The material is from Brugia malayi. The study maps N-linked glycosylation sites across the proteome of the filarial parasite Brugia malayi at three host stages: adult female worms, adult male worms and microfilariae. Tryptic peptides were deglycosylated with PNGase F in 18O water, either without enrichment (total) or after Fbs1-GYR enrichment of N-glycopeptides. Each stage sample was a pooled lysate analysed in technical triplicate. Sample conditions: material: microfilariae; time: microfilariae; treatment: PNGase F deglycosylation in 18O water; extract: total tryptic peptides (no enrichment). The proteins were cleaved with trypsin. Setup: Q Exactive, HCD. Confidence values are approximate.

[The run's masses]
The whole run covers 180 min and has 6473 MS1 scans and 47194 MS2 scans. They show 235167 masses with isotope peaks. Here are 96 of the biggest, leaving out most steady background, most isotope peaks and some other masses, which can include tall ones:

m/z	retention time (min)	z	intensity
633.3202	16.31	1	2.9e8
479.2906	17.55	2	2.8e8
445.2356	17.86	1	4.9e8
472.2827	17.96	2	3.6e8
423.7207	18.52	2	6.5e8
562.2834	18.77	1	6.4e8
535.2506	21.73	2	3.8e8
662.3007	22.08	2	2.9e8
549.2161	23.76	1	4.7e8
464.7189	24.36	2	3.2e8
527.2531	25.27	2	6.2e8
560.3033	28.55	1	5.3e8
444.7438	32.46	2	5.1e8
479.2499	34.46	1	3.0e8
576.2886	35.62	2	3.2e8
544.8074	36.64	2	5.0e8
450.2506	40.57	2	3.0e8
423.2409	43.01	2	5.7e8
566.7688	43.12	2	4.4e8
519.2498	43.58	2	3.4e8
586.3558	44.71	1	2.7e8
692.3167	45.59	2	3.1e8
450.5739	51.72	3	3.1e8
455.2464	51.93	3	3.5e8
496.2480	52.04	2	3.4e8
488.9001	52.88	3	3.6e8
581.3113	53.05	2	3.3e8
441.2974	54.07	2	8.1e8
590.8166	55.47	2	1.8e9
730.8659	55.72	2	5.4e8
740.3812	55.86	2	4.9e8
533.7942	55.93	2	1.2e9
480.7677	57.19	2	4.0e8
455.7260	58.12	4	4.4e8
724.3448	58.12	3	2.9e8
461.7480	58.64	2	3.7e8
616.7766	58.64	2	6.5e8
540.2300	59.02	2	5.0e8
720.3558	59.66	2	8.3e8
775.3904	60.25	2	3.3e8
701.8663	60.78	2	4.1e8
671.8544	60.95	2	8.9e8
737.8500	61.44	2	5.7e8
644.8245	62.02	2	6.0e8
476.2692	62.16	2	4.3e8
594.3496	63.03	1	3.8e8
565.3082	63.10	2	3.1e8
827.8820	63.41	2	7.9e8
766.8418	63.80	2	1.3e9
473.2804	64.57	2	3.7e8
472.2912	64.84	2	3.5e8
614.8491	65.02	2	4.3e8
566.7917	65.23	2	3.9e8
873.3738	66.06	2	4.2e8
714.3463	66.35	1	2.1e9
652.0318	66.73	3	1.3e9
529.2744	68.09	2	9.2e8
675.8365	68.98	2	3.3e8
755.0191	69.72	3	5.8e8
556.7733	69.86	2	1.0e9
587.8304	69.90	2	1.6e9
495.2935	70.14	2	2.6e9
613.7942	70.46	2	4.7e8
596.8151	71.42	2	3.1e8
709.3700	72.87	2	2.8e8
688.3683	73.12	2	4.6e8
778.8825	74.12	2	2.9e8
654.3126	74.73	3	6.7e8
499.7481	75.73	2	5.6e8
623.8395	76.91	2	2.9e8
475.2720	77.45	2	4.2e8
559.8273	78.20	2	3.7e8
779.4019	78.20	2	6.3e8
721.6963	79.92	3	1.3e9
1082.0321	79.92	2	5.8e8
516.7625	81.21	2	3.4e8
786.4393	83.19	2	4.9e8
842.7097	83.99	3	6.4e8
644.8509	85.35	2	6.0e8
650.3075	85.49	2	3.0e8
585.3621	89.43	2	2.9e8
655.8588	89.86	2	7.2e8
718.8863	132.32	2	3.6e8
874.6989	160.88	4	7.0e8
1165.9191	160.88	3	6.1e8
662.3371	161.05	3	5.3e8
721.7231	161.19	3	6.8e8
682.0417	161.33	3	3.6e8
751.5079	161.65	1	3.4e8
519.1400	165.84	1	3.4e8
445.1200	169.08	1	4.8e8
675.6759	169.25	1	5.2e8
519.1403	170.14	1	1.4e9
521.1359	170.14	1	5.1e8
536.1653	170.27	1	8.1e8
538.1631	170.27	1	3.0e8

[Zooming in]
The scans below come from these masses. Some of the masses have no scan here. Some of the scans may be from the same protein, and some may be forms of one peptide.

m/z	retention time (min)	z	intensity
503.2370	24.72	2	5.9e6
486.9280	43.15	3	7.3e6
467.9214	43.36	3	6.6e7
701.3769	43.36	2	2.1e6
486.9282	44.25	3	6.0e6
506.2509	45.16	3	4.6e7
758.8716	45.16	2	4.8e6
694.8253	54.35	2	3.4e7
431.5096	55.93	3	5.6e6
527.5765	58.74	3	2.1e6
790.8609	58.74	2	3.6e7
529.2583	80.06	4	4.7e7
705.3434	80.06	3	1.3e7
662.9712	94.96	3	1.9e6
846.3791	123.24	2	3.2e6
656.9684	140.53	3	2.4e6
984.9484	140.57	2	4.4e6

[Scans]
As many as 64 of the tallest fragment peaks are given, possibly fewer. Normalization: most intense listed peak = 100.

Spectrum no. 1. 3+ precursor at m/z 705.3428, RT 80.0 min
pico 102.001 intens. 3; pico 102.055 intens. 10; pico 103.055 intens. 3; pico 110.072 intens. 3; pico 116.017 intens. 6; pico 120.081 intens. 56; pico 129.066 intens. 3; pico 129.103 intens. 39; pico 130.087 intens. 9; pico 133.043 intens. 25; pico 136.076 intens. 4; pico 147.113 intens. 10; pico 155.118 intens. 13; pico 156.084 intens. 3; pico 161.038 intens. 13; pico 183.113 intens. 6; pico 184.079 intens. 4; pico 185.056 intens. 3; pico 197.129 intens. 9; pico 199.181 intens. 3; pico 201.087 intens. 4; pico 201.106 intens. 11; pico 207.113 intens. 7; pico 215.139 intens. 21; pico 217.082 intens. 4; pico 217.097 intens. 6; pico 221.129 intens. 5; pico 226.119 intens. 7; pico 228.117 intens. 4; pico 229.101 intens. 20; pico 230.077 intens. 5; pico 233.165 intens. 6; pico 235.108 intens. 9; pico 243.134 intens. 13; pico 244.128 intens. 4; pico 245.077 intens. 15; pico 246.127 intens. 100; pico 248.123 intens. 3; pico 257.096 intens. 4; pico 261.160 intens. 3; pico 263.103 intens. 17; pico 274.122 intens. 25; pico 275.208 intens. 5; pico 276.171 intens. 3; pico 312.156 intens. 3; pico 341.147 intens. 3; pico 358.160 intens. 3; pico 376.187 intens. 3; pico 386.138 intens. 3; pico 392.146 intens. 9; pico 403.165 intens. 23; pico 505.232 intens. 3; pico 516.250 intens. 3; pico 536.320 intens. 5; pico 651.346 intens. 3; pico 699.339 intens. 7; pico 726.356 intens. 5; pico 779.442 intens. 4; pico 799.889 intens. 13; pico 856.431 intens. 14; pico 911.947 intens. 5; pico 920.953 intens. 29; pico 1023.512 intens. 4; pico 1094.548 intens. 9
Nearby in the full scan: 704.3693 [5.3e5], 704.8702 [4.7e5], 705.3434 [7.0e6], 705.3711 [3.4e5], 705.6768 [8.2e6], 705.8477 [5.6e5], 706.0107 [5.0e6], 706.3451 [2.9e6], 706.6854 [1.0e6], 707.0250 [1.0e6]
Call: C[Carbamidomethyl]LELFDEIAEDKDNFKK
Reliability: near certain
Assignments:
y1+: 147.113
y2+: 275.208
y4+: 536.320
y5+: 651.346
y6+: 779.442
y8+: 1023.512
y9+: 1094.548
y12++: 726.356
y13++: 799.889
y14++: 856.431
y15++: 920.953
b2+: 274.122
b3+: 403.165
b4+: 516.250
y1-H2O+: 129.103
y1-NH3+: 130.087
y15-H2O++: 911.947
a1+: 133.043
a2+: 246.127
precursor-H2O+++: 699.339
int AE: 201.087
int LE-CO: 215.139
int DE-CO: 217.082
int DN: 230.077
int LF-CO: 233.165
int FD-CO: 235.108
int LE: 243.134
int DK: 244.128
int DE: 245.077
int LF: 261.160
int FD: 263.103
int FK: 276.171
int DEI: 358.160
int LFD: 376.187
int FDE: 392.146
int ELFD: 505.232
immonium E: 102.055
immonium F: 120.081

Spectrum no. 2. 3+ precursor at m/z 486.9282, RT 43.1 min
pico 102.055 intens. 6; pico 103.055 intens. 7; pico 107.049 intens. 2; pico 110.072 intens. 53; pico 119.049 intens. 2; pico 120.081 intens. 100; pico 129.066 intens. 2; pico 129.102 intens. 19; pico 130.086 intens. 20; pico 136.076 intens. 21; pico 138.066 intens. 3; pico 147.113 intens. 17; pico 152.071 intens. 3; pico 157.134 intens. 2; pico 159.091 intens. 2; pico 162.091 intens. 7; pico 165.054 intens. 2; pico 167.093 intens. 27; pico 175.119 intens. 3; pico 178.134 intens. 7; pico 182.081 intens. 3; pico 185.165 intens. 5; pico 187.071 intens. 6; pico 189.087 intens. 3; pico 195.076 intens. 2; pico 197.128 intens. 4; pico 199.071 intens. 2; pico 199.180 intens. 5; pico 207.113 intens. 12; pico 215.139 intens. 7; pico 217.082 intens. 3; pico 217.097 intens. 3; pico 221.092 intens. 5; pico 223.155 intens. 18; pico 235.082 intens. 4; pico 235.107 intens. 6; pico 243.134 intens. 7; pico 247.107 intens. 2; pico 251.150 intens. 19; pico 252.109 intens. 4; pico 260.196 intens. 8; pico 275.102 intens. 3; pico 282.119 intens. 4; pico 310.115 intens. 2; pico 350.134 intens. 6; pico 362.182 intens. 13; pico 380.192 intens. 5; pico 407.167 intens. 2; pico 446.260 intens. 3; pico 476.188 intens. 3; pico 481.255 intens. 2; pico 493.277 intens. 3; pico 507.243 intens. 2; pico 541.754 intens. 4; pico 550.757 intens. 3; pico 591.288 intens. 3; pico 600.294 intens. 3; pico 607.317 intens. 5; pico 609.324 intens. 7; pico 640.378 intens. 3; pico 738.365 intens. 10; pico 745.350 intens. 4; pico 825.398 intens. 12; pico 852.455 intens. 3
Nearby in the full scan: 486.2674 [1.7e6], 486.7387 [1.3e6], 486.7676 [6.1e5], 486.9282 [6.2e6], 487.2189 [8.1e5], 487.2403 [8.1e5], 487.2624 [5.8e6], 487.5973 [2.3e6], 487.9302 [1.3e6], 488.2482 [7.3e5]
Call: HLEINPDH[Carbamidomethyl]SVIK
Reliability: very likely
Assignments:
y1+: 147.113
y2+: 260.196
y5+: 640.378
y7+: 852.455
b2+: 251.150
b3+: 380.192
b4+: 493.277
b5+: 607.317
b8++: 507.243
b9++: 550.757
b10++: 600.294
y1-H2O+: 129.102
y1-NH3+: 130.086
y4-NH3++: 215.139
b3-H2O+: 362.182
b9-H2O++: 541.754
b10-H2O++: 591.288
a2+: 223.155
precursor-NH3+++: 481.255
int PDH[Carbamidomethyl]: 407.167
immonium E: 102.055
immonium H: 110.072

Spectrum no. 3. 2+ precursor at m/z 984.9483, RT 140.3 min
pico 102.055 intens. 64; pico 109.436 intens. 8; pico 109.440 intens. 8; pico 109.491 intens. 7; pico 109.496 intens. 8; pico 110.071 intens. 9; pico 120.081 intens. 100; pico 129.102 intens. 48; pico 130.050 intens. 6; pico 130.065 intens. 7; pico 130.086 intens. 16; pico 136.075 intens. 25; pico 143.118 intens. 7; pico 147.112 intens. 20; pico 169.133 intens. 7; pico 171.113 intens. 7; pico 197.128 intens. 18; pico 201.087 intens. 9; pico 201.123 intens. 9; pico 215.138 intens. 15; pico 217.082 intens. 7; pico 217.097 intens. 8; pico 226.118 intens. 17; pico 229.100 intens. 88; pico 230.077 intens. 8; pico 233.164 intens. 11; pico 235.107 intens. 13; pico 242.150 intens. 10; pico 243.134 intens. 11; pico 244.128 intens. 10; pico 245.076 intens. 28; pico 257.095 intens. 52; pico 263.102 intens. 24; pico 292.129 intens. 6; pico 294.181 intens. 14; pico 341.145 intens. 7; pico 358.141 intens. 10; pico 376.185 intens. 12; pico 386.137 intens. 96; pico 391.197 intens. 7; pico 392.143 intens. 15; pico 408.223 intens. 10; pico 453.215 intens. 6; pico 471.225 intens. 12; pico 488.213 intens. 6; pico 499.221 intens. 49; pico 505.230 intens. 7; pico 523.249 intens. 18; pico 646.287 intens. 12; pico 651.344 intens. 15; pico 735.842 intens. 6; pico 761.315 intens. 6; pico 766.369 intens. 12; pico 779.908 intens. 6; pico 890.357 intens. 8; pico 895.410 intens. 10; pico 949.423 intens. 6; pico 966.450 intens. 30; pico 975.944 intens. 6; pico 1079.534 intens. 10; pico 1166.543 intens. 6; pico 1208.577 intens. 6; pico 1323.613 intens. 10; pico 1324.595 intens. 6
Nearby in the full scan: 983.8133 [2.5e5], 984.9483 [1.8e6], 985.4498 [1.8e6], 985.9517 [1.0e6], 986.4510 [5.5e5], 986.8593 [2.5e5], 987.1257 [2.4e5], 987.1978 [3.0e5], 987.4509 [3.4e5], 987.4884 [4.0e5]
Call: C[Pyro-carbamidomethyl]LELFDEIAEDKDNFK
Reliability: likely
Assignments:
y1+: 147.112
y2+: 294.181
y3+: 408.223
y4+: 523.249
y5+: 651.344
y6+: 766.369
y7+: 895.410
y8+: 966.450
y9+: 1079.534
y10+: 1208.577
y11+: 1323.613
y12++: 735.842
b2+: 257.095
b3+: 386.137
b4+: 499.221
b5+: 646.287
b6+: 761.315
b7+: 890.357
y1-H2O+: 129.102
y1-NH3+: 130.086
y3-NH3+: 391.197
y8-NH3+: 949.423
a2+: 229.100
a3+: 358.141
a4+: 471.225
precursor-H2O++: 975.944
int AE: 201.087
int LE-CO: 215.138
int DE-CO: 217.082
int DN: 230.077
int FD-CO: 235.107
int LE: 243.134
int DK: 244.128
int DE: 245.076
int FD: 263.102
int LFD: 376.185
int FDE: 392.143
int ELFD: 505.230
immonium E: 102.055
immonium F: 120.081

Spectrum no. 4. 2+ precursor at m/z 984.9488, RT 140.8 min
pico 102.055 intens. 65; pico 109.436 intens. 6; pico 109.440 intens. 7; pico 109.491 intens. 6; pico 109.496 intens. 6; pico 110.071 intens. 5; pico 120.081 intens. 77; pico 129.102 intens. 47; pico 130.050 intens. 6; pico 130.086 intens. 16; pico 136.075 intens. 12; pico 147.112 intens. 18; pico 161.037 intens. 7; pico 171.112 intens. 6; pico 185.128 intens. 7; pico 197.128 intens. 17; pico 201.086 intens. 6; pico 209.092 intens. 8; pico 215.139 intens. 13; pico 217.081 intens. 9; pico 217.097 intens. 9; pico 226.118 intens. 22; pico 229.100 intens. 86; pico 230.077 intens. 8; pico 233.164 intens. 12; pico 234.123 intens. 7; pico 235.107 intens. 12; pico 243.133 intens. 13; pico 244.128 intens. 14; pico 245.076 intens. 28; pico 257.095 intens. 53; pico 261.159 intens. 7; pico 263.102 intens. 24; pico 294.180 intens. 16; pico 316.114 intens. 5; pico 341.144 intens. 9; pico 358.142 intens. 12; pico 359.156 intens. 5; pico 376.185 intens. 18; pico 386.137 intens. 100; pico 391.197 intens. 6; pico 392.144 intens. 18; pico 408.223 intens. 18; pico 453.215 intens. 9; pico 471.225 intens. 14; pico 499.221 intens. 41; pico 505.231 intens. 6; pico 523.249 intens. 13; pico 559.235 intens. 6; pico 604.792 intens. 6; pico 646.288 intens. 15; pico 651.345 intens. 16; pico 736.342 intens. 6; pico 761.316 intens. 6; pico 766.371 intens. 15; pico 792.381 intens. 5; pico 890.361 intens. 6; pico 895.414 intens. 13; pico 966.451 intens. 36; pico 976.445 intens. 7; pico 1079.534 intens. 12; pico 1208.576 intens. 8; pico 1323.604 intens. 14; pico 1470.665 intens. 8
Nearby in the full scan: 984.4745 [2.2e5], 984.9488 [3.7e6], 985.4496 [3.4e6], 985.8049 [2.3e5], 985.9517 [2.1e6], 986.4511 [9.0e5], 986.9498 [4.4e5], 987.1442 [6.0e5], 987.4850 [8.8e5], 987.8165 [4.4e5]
Call: C[Pyro-carbamidomethyl]LELFDEIAEDKDNFK
Reliability: likely
Assignments:
y1+: 147.112
y2+: 294.180
y3+: 408.223
y4+: 523.249
y5+: 651.345
y6+: 766.371
y7+: 895.414
y8+: 966.451
y9+: 1079.534
y10+: 1208.576
y10++: 604.792
y11+: 1323.604
y12+: 1470.665
y13++: 792.381
b2+: 257.095
b3+: 386.137
b4+: 499.221
b5+: 646.288
b6+: 761.316
b7+: 890.361
y1-H2O+: 129.102
y1-NH3+: 130.086
y3-NH3+: 391.197
a2+: 229.100
a3+: 358.142
a4+: 471.225
int IA: 185.128
int AE: 201.086
int LE-CO: 215.139
int DE-CO: 217.081
int DN: 230.077
int LF-CO: 233.164
int FD-CO: 235.107
int LE: 243.133
int DK: 244.128
int DE: 245.076
int LF: 261.159
int FD: 263.102
int AED: 316.114
int DKD: 359.156
int LFD: 376.185
int FDE: 392.144
int ELFD: 505.231
immonium E: 102.055
immonium F: 120.081

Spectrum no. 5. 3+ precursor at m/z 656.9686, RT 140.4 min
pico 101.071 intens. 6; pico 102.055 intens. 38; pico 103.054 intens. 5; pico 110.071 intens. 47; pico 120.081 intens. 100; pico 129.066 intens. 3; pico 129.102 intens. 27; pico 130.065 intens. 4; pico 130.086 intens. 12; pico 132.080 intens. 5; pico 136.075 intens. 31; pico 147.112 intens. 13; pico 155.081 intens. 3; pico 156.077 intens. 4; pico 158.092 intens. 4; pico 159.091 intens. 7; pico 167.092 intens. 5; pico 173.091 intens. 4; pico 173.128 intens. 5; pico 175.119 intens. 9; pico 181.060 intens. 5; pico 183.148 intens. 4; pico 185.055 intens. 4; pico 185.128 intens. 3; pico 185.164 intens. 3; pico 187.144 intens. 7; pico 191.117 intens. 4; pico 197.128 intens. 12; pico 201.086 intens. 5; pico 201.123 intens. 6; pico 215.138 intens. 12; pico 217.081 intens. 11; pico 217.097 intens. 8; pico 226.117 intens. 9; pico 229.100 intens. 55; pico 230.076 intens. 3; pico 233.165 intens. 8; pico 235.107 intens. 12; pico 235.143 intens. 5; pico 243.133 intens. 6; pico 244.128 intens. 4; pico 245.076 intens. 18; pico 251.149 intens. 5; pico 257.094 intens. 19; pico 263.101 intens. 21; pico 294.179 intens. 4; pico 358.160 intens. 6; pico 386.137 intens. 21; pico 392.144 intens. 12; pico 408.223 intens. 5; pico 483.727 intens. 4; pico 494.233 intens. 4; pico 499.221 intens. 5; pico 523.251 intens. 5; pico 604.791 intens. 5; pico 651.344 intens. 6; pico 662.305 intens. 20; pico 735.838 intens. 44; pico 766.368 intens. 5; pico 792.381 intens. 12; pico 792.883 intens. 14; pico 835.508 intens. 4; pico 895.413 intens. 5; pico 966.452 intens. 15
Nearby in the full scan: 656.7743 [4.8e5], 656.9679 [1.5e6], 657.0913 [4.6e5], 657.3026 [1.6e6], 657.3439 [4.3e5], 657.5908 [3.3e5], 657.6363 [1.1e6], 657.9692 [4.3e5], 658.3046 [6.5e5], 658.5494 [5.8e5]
Call: C[Pyro-carbamidomethyl]LELFDEIAEDKDNFK
Reliability: likely
Assignments:
y1+: 147.112
y2+: 294.179
y3+: 408.223
y4+: 523.251
y5+: 651.344
y6+: 766.368
y7+: 895.413
y8+: 966.452
y8++: 483.727
y10++: 604.791
y11++: 662.305
y12++: 735.838
y13++: 792.381
b2+: 257.094
b3+: 386.137
b4+: 499.221
y1-H2O+: 129.102
y1-NH3+: 130.086
a2+: 229.100
int AE-CO: 173.091
int IA: 185.128
int AE: 201.086
int LE-CO: 215.138
int DE-CO: 217.081
int DN: 230.076
int FD-CO: 235.107
int LE: 243.133
int DK: 244.128
int DE: 245.076
int FD: 263.101
int DEI: 358.160
int FDE: 392.144
immonium E: 102.055
immonium F: 120.081
y13++ isotope: 792.883

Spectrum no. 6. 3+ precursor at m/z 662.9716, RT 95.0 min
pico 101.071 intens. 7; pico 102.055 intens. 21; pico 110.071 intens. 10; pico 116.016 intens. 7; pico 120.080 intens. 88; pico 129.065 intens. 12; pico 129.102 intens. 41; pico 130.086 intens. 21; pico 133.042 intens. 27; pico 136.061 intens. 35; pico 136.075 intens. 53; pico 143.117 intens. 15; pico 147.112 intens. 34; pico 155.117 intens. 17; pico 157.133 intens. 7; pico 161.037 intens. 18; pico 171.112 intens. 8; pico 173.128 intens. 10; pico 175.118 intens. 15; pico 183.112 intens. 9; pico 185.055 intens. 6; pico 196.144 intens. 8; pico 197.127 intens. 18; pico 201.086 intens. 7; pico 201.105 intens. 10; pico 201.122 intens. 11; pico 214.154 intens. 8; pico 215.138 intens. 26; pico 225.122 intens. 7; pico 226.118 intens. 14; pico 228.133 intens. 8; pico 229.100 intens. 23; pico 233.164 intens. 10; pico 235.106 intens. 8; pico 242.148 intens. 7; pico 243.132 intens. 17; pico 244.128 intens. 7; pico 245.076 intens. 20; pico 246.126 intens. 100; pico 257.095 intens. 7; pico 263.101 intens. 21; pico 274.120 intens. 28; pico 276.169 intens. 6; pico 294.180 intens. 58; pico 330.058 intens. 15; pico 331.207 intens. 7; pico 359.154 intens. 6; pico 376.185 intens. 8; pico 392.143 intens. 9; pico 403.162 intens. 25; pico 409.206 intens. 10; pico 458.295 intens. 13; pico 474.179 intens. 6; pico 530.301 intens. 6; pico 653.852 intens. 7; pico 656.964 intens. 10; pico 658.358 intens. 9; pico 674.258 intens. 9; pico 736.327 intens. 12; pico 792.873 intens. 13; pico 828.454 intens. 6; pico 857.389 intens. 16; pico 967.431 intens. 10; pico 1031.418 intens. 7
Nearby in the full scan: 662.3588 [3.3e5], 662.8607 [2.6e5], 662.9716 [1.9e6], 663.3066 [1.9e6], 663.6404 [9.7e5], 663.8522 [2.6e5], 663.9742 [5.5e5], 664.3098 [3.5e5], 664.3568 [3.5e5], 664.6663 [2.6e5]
Against scan 1, this peptide measures about 127.11 Da lighter. Recurring here: scan 1's b2+, b3+ and y1+. Shifted by that mass, divided by the ion's charge: that scan's y4+ to 409.206 (y3+ here), y9+ to 967.431 (y8+ here), y13++ to 736.327 (y12++ here), y14++ to 792.873 (y13++ here), y15++ to 857.389 (y14++ here).
Call: C[Carbamidomethyl]LELFDEIAEDKDN[Deamidated]FK
Reliability: very likely
Assignments:
y1+: 147.112
y2+: 294.180
y3+: 409.206
y8+: 967.431
y12++: 736.327
y13++: 792.873
y14++: 857.389
b2+: 274.120
b3+: 403.162
y1-H2O+: 129.102
y1-NH3+: 130.086
y2-H2O+: 276.169
a1+: 133.042
a2+: 246.126
precursor-H2O+++: 656.964
int AE: 201.086
int LE-CO: 215.138
int LE-H2O: 225.122
int FD-CO: 235.106
int LE: 243.132
int DK: 244.128
int DE: 245.076
int FD: 263.101
int DKD: 359.154
int LFD: 376.185
int FDE: 392.143
int DKDN[Deamidated]: 474.179
immonium E: 102.055
immonium F: 120.080

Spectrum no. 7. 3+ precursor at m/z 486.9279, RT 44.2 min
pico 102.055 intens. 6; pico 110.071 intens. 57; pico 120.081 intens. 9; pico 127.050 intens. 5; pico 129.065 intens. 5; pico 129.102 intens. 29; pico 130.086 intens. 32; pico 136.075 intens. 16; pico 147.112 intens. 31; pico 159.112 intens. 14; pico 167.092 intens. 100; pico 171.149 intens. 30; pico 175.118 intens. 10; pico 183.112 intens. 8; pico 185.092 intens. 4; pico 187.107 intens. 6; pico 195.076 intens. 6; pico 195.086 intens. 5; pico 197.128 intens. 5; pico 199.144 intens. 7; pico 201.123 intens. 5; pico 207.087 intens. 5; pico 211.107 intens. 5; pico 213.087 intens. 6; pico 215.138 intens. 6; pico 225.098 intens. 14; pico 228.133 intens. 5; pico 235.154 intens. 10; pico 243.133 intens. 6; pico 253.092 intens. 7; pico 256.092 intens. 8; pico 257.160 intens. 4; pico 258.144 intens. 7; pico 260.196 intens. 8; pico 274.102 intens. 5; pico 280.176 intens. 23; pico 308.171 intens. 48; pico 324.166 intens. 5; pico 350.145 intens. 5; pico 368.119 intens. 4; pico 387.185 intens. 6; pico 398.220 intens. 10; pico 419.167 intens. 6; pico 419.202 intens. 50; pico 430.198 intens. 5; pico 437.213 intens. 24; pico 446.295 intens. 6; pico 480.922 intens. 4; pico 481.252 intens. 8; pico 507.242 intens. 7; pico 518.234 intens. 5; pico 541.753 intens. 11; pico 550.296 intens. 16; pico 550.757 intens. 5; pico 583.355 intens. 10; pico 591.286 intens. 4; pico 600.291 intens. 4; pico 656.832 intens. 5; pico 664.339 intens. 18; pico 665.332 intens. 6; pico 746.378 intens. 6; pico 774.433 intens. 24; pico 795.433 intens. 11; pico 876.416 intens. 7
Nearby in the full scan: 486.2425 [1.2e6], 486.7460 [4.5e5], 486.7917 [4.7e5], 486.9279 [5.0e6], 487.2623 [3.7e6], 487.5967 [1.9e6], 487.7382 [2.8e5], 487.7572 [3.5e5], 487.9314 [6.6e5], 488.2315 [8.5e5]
The same precursor as scan 2. A modification may sit on another residue here, which would move the fragments between the two sites. Recurring here: scan 2's b8++, b9++, b10++, y1+ and y2+.
Call: H[Carbamidomethyl]LEINPDHSVIK
Reliability: very likely
Assignments:
y1+: 147.112
y2+: 260.196
y4+: 446.295
y5+: 583.355
y7+: 795.433
y7++: 398.220
b2+: 308.171
b3+: 437.213
b4+: 550.296
b5+: 664.339
b7+: 876.416
b8++: 507.242
b9++: 550.757
b10++: 600.291
b11++: 656.832
y1-H2O+: 129.102
y1-NH3+: 130.086
y4-NH3++: 215.138
b3-H2O+: 419.202
b7-NH3++: 430.198
b9-H2O++: 541.753
b10-H2O++: 591.286
a1+: 167.092
a2+: 280.176
precursor-H2O+++: 480.922
precursor-NH3+++: 481.252
int SV-CO: 159.112
int PD-CO: 185.092
int SV: 187.107
int HS-H2O: 207.087
int PD: 213.087
int HS: 225.098
int IN: 228.133
int LE: 243.133
int DH: 253.092
int HSV: 324.166
int PDH: 350.145
immonium E: 102.055
immonium H: 110.071

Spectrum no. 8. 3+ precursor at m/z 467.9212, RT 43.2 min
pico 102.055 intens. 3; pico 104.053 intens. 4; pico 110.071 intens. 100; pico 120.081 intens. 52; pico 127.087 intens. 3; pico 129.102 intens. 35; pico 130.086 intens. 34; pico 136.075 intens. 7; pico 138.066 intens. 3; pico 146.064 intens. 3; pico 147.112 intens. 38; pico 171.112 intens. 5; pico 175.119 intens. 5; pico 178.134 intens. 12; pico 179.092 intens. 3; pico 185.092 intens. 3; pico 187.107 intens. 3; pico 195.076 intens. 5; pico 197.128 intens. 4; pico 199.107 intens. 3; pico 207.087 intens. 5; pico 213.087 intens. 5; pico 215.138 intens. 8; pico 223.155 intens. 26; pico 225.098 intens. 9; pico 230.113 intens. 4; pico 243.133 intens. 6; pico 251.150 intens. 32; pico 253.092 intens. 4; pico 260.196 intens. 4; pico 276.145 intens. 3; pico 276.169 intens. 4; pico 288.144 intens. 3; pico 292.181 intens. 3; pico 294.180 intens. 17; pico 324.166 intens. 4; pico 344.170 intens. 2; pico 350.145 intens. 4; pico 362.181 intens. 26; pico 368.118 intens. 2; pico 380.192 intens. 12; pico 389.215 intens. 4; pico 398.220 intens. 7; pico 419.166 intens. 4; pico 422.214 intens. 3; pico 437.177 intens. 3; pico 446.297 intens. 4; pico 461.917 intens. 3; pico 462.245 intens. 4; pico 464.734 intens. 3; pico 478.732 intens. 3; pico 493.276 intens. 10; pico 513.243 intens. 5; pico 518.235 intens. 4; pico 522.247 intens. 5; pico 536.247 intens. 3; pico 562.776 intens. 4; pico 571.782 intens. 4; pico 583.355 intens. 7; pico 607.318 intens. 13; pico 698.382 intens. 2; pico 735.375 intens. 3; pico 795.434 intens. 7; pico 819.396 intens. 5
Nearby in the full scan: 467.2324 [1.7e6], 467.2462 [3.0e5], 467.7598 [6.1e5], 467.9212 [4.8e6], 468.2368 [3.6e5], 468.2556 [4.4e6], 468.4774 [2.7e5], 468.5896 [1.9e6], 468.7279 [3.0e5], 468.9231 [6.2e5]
Against scan 7, the neutral mass is about 57.02 Da lighter. The peaks in common include that scan's y1+, y2+, y4+, y5+, y7+ and y7++. Shifted by that mass: that scan's b2+ to 251.150, b3+ to 380.192, b4+ to 493.276, b5+ to 607.318, b7+ to 819.396.
Call: HLEINPDHSVIK
Reliability: near certain
Assignments:
y1+: 147.112
y2+: 260.196
y4+: 446.297
y5+: 583.355
y5++: 292.181
y6+: 698.382
y7+: 795.434
y7++: 398.220
b2+: 251.150
b3+: 380.192
b4+: 493.276
b5+: 607.318
b7+: 819.396
b8++: 478.732
b9++: 522.247
b10++: 571.782
y1-H2O+: 129.102
y1-NH3+: 130.086
y4-NH3++: 215.138
y7-H2O++: 389.215
b3-H2O+: 362.181
b9-H2O++: 513.243
b10-H2O++: 562.776
a2+: 223.155
precursor-H2O+++: 461.917
precursor-NH3+++: 462.245
int PD-CO: 185.092
int SV: 187.107
int HS-H2O: 207.087
int PD: 213.087
int HS: 225.098
int LE: 243.133
int DH: 253.092
int HSV: 324.166
int PDH: 350.145
int PDHS: 437.177
int PDHSV: 536.247
immonium E: 102.055
immonium H: 110.071

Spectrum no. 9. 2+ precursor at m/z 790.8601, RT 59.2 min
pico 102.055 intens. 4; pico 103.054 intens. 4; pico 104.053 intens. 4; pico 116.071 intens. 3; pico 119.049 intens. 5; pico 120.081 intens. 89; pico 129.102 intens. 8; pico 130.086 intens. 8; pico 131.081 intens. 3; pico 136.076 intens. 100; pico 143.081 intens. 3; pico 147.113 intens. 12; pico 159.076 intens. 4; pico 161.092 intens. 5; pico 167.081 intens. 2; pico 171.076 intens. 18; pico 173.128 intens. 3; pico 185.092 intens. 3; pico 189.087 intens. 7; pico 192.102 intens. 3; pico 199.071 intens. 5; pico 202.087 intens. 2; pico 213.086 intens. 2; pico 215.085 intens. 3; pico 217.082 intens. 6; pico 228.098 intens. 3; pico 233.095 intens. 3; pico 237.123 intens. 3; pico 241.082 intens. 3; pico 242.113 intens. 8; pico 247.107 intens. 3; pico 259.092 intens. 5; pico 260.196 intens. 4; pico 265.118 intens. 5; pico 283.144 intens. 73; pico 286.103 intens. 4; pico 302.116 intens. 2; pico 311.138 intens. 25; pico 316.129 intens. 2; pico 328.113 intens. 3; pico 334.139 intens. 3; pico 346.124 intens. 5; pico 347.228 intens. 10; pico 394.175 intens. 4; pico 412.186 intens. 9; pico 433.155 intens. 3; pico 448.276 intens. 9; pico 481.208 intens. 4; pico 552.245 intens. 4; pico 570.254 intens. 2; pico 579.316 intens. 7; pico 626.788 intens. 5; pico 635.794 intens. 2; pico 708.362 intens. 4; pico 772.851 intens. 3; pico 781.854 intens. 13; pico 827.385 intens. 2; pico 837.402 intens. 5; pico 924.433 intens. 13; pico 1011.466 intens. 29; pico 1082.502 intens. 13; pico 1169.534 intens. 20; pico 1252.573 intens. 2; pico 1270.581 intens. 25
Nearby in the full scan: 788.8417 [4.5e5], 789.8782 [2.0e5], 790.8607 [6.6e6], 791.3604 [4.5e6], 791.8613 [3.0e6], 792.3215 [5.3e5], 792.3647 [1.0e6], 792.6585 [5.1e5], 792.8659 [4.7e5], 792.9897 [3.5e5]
Call: FYTSASSEEMTSLK
Reliability: near certain
Assignments:
y1+: 147.113
y2+: 260.196
y3+: 347.228
y4+: 448.276
y5+: 579.316
y6+: 708.362
y7+: 837.402
y8+: 924.433
y9+: 1011.466
y10+: 1082.502
y11+: 1169.534
y12+: 1270.581
y12++: 635.794
b2+: 311.138
b3+: 412.186
b5+: 570.254
y1-H2O+: 129.102
y1-NH3+: 130.086
y12-H2O+: 1252.573
y12-H2O++: 626.788
b3-H2O+: 394.175
b4-H2O+: 481.208
b5-H2O+: 552.245
a2+: 283.144
precursor-H2O++: 781.854
int SA-CO: 131.081
int SA: 159.076
int TS-CO: 161.092
int TS-H2O: 171.076
int TS: 189.087
int SE-H2O: 199.071
int MT-H2O: 215.085
int SE: 217.082
int MT: 233.095
int YT-CO: 237.123
int EE-H2O: 241.082
int YT-H2O: 247.107
int EE: 259.092
int YT: 265.118
int SEE-H2O: 328.113
int SEE: 346.124
int SSEE: 433.155
immonium E: 102.055
immonium M: 104.053
immonium F: 120.081
immonium Y: 136.076

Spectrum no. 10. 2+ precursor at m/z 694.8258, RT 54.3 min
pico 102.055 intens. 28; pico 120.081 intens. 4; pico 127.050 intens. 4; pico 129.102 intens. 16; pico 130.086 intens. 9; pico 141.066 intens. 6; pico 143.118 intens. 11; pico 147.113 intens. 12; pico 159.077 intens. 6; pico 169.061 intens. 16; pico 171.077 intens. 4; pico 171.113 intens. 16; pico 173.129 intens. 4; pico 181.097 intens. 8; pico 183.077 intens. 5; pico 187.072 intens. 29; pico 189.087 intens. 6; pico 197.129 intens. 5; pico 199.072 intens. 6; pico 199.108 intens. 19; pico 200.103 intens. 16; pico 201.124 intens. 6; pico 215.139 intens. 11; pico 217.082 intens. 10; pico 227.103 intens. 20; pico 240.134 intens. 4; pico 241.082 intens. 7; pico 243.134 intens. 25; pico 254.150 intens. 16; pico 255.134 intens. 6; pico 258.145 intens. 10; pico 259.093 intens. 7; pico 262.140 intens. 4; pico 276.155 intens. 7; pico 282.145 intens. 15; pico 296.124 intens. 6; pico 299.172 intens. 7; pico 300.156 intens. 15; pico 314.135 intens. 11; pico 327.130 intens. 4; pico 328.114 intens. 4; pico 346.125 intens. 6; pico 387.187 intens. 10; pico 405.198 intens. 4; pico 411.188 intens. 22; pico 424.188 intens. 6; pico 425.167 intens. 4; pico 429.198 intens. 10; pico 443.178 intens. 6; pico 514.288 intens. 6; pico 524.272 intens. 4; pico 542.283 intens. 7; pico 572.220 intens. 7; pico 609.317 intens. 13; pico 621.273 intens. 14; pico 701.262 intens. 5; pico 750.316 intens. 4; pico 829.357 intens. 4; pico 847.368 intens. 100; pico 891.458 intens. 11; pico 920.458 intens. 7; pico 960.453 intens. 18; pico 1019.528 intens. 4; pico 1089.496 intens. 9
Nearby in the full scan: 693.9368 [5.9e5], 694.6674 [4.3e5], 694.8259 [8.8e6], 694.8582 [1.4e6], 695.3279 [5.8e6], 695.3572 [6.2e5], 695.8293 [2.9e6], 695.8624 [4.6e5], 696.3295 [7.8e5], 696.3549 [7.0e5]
Call: EGLELPESEEEK
Reliability: near certain
Assignments:
y1+: 147.113
y2+: 276.155
y3+: 405.198
y5+: 621.273
y6+: 750.316
y7+: 847.368
y7++: 424.188
y8+: 960.453
y9+: 1089.496
b2+: 187.072
b3+: 300.156
b4+: 429.198
b5+: 542.283
y1-H2O+: 129.102
y1-NH3+: 130.086
y2-H2O+: 258.145
y3-H2O+: 387.187
y7-H2O+: 829.357
b2-H2O+: 169.061
b3-H2O+: 282.145
b4-H2O+: 411.188
b5-H2O+: 524.272
a1+: 102.055
a2+: 159.077
a5+: 514.288
int GL-CO: 143.118
int GL: 171.113
int ES-CO: 189.087
int ES-H2O: 199.072
int PE-CO: 199.108
int LE-CO: 215.139
int ES: 217.082
int PE: 227.103
int EE-H2O: 241.082
int LE: 243.134
int EE: 259.093
int PES-H2O: 296.124
int PES: 314.135
int ESE-H2O: 328.114
int ESE: 346.125
int PESE: 443.178
int PESEE: 572.220
int PESEEE: 701.262

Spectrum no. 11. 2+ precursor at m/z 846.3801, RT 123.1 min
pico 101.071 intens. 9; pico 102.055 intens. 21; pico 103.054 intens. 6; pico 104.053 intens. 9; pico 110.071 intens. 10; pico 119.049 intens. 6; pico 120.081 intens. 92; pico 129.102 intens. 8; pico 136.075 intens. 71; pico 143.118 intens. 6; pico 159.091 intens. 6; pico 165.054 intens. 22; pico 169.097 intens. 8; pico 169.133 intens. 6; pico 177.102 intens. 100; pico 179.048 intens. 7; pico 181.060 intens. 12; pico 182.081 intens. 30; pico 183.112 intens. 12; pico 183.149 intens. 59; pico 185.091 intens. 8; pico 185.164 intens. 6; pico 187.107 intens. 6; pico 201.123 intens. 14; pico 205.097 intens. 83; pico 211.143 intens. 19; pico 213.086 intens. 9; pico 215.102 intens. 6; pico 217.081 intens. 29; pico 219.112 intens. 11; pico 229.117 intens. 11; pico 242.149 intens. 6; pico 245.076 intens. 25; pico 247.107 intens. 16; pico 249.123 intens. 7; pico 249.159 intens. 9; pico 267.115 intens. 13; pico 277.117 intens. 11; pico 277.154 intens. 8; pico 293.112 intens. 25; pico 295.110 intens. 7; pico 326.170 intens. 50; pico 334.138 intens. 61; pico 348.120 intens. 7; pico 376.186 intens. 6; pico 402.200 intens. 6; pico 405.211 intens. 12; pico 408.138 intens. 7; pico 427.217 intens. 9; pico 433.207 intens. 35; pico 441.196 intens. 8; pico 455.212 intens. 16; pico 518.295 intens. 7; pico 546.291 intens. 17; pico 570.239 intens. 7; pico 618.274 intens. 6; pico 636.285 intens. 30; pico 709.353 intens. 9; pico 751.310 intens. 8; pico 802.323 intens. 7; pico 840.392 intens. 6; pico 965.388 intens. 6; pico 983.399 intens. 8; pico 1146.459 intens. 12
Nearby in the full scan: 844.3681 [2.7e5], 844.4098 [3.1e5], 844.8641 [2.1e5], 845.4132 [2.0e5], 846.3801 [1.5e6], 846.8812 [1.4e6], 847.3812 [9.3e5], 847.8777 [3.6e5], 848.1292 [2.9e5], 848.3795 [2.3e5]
Call: GFEVIYMTDPIDEY
Reliability: near certain
Assignments:
y1+: 182.081
y5+: 636.285
y6+: 751.310
y8+: 983.399
y9+: 1146.459
b2+: 205.097
b3+: 334.138
b4+: 433.207
b5+: 546.291
b6+: 709.353
b7+: 840.392
y2-H2O+: 293.112
y3-H2O+: 408.138
y5-H2O+: 618.274
y8-H2O+: 965.388
a2+: 177.102
a4+: 405.211
a5+: 518.295
int PI-CO: 183.149
int DP-CO: 185.091
int EV-CO: 201.123
int PI: 211.143
int DP: 213.086
int TD: 217.081
int EV: 229.117
int DE: 245.076
int FE-CO: 249.123
int IY-CO: 249.159
int YM-CO: 267.115
int FE: 277.117
int IY: 277.154
int YM: 295.110
int DPI: 326.170
int MTD: 348.120
int FEV: 376.186
int TDPI: 427.217
int DPID: 441.196
int PIDE: 455.212
immonium E: 102.055
immonium M: 104.053
immonium F: 120.081
immonium Y: 136.075

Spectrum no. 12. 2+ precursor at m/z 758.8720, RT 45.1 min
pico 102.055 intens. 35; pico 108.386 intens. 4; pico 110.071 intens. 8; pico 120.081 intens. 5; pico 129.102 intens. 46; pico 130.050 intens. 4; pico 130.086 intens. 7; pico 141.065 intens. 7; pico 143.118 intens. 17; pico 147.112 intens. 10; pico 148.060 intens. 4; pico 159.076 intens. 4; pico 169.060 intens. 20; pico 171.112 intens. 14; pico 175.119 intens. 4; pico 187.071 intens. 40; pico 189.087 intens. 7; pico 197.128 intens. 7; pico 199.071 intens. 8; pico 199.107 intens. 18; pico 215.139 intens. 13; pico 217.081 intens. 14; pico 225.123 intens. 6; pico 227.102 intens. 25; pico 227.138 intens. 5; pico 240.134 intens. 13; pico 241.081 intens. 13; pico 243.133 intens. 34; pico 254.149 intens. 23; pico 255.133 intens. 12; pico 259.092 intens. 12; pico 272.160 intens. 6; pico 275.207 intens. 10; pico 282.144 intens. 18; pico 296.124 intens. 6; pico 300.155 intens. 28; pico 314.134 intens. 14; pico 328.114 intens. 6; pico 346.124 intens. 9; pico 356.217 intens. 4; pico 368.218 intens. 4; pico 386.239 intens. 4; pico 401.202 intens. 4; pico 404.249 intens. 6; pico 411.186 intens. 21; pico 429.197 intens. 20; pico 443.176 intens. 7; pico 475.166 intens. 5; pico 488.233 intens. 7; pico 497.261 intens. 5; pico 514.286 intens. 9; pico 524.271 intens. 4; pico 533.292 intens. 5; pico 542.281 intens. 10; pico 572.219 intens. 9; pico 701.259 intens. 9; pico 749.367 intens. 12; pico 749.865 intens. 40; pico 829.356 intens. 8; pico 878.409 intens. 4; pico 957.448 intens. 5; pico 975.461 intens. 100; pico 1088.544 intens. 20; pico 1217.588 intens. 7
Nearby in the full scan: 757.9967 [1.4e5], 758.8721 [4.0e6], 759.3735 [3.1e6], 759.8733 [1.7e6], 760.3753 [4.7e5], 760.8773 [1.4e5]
Against scan 10, the neutral mass is about 128.09 Da heavier. Shared peaks include that scan's b2+, b3+, b4+, b5+ and y1+. Moved by the same mass: that scan's y2+ to 404.249 (y3+ here), y3+ to 533.292 (y4+ here), y5+ to 749.367 (y6+ here), y6+ to 878.409 (y7+ here), y7+ to 975.461 (y8+ here).
Call: EGLELPESEEEKK
Reliability: near certain
Assignments:
y1+: 147.112
y2+: 275.207
y3+: 404.249
y4+: 533.292
y6+: 749.367
y7+: 878.409
y8+: 975.461
y8++: 488.233
y9+: 1088.544
y10+: 1217.588
b2+: 187.071
b3+: 300.155
b4+: 429.197
b5+: 542.281
y1-H2O+: 129.102
y1-NH3+: 130.086
y3-H2O+: 386.239
y8-H2O+: 957.448
b2-H2O+: 169.060
b3-H2O+: 282.144
b4-H2O+: 411.186
b5-H2O+: 524.271
a1+: 102.055
a2+: 159.076
a3+: 272.160
a4+: 401.202
a5+: 514.286
precursor-H2O++: 749.865
int GL-CO: 143.118
int GL: 171.112
int ES-CO: 189.087
int ES-H2O: 199.071
int PE-CO: 199.107
int LE-CO: 215.139
int ES: 217.081
int LE-H2O: 225.123
int PE: 227.102
int EE-H2O: 241.081
int LE: 243.133
int EE: 259.092
int PES-H2O: 296.124
int PES: 314.134
int ESE-H2O: 328.114
int ESE: 346.124
int LEL: 356.217
int PESE: 443.176
int ESEE: 475.166
int PESEE: 572.219
int PESEEE: 701.259

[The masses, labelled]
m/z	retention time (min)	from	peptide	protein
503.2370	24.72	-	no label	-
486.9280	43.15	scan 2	HLEINPDH[Carbamidomethyl]SVIK	bma-hsp-90
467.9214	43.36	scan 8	HLEINPDHSVIK	bma-hsp-90
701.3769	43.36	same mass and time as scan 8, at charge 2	HLEINPDHSVIK	bma-hsp-90
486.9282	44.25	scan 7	H[Carbamidomethyl]LEINPDHSVIK	bma-hsp-90
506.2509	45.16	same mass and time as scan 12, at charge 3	EGLELPESEEEKK	bma-hsp-90
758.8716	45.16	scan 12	EGLELPESEEEKK	bma-hsp-90
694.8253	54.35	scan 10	EGLELPESEEEK	bma-hsp-90
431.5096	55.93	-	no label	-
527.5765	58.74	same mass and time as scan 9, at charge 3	FYTSASSEEMTSLK	bma-hsp-90
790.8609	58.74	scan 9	FYTSASSEEMTSLK	bma-hsp-90
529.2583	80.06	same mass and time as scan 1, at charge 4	C[Carbamidomethyl]LELFDEIAEDKDNFKK	bma-hsp-90
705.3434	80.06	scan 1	C[Carbamidomethyl]LELFDEIAEDKDNFKK	bma-hsp-90
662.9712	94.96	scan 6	C[Carbamidomethyl]LELFDEIAEDKDN[Deamidated]FK	bma-hsp-90
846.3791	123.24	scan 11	GFEVIYMTDPIDEY	bma-hsp-90
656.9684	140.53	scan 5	C[Pyro-carbamidomethyl]LELFDEIAEDKDNFK (uncertain)	bma-hsp-90, if the peptide is right
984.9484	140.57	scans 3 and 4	C[Pyro-carbamidomethyl]LELFDEIAEDKDNFK (uncertain)	bma-hsp-90, if the peptide is right

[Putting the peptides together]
- Scans 1, 2, 6, 7, 8, 9, 10, 11 and 12: 7 peptides of Heat shock protein 90 (bma-hsp-90, A0A0H5S7Y7). These scans cover residues 402-418, 447-460, 497-510, 529-541 and 615-626 of its 717 residues. Scans 3, 4 and 5 may belong here too.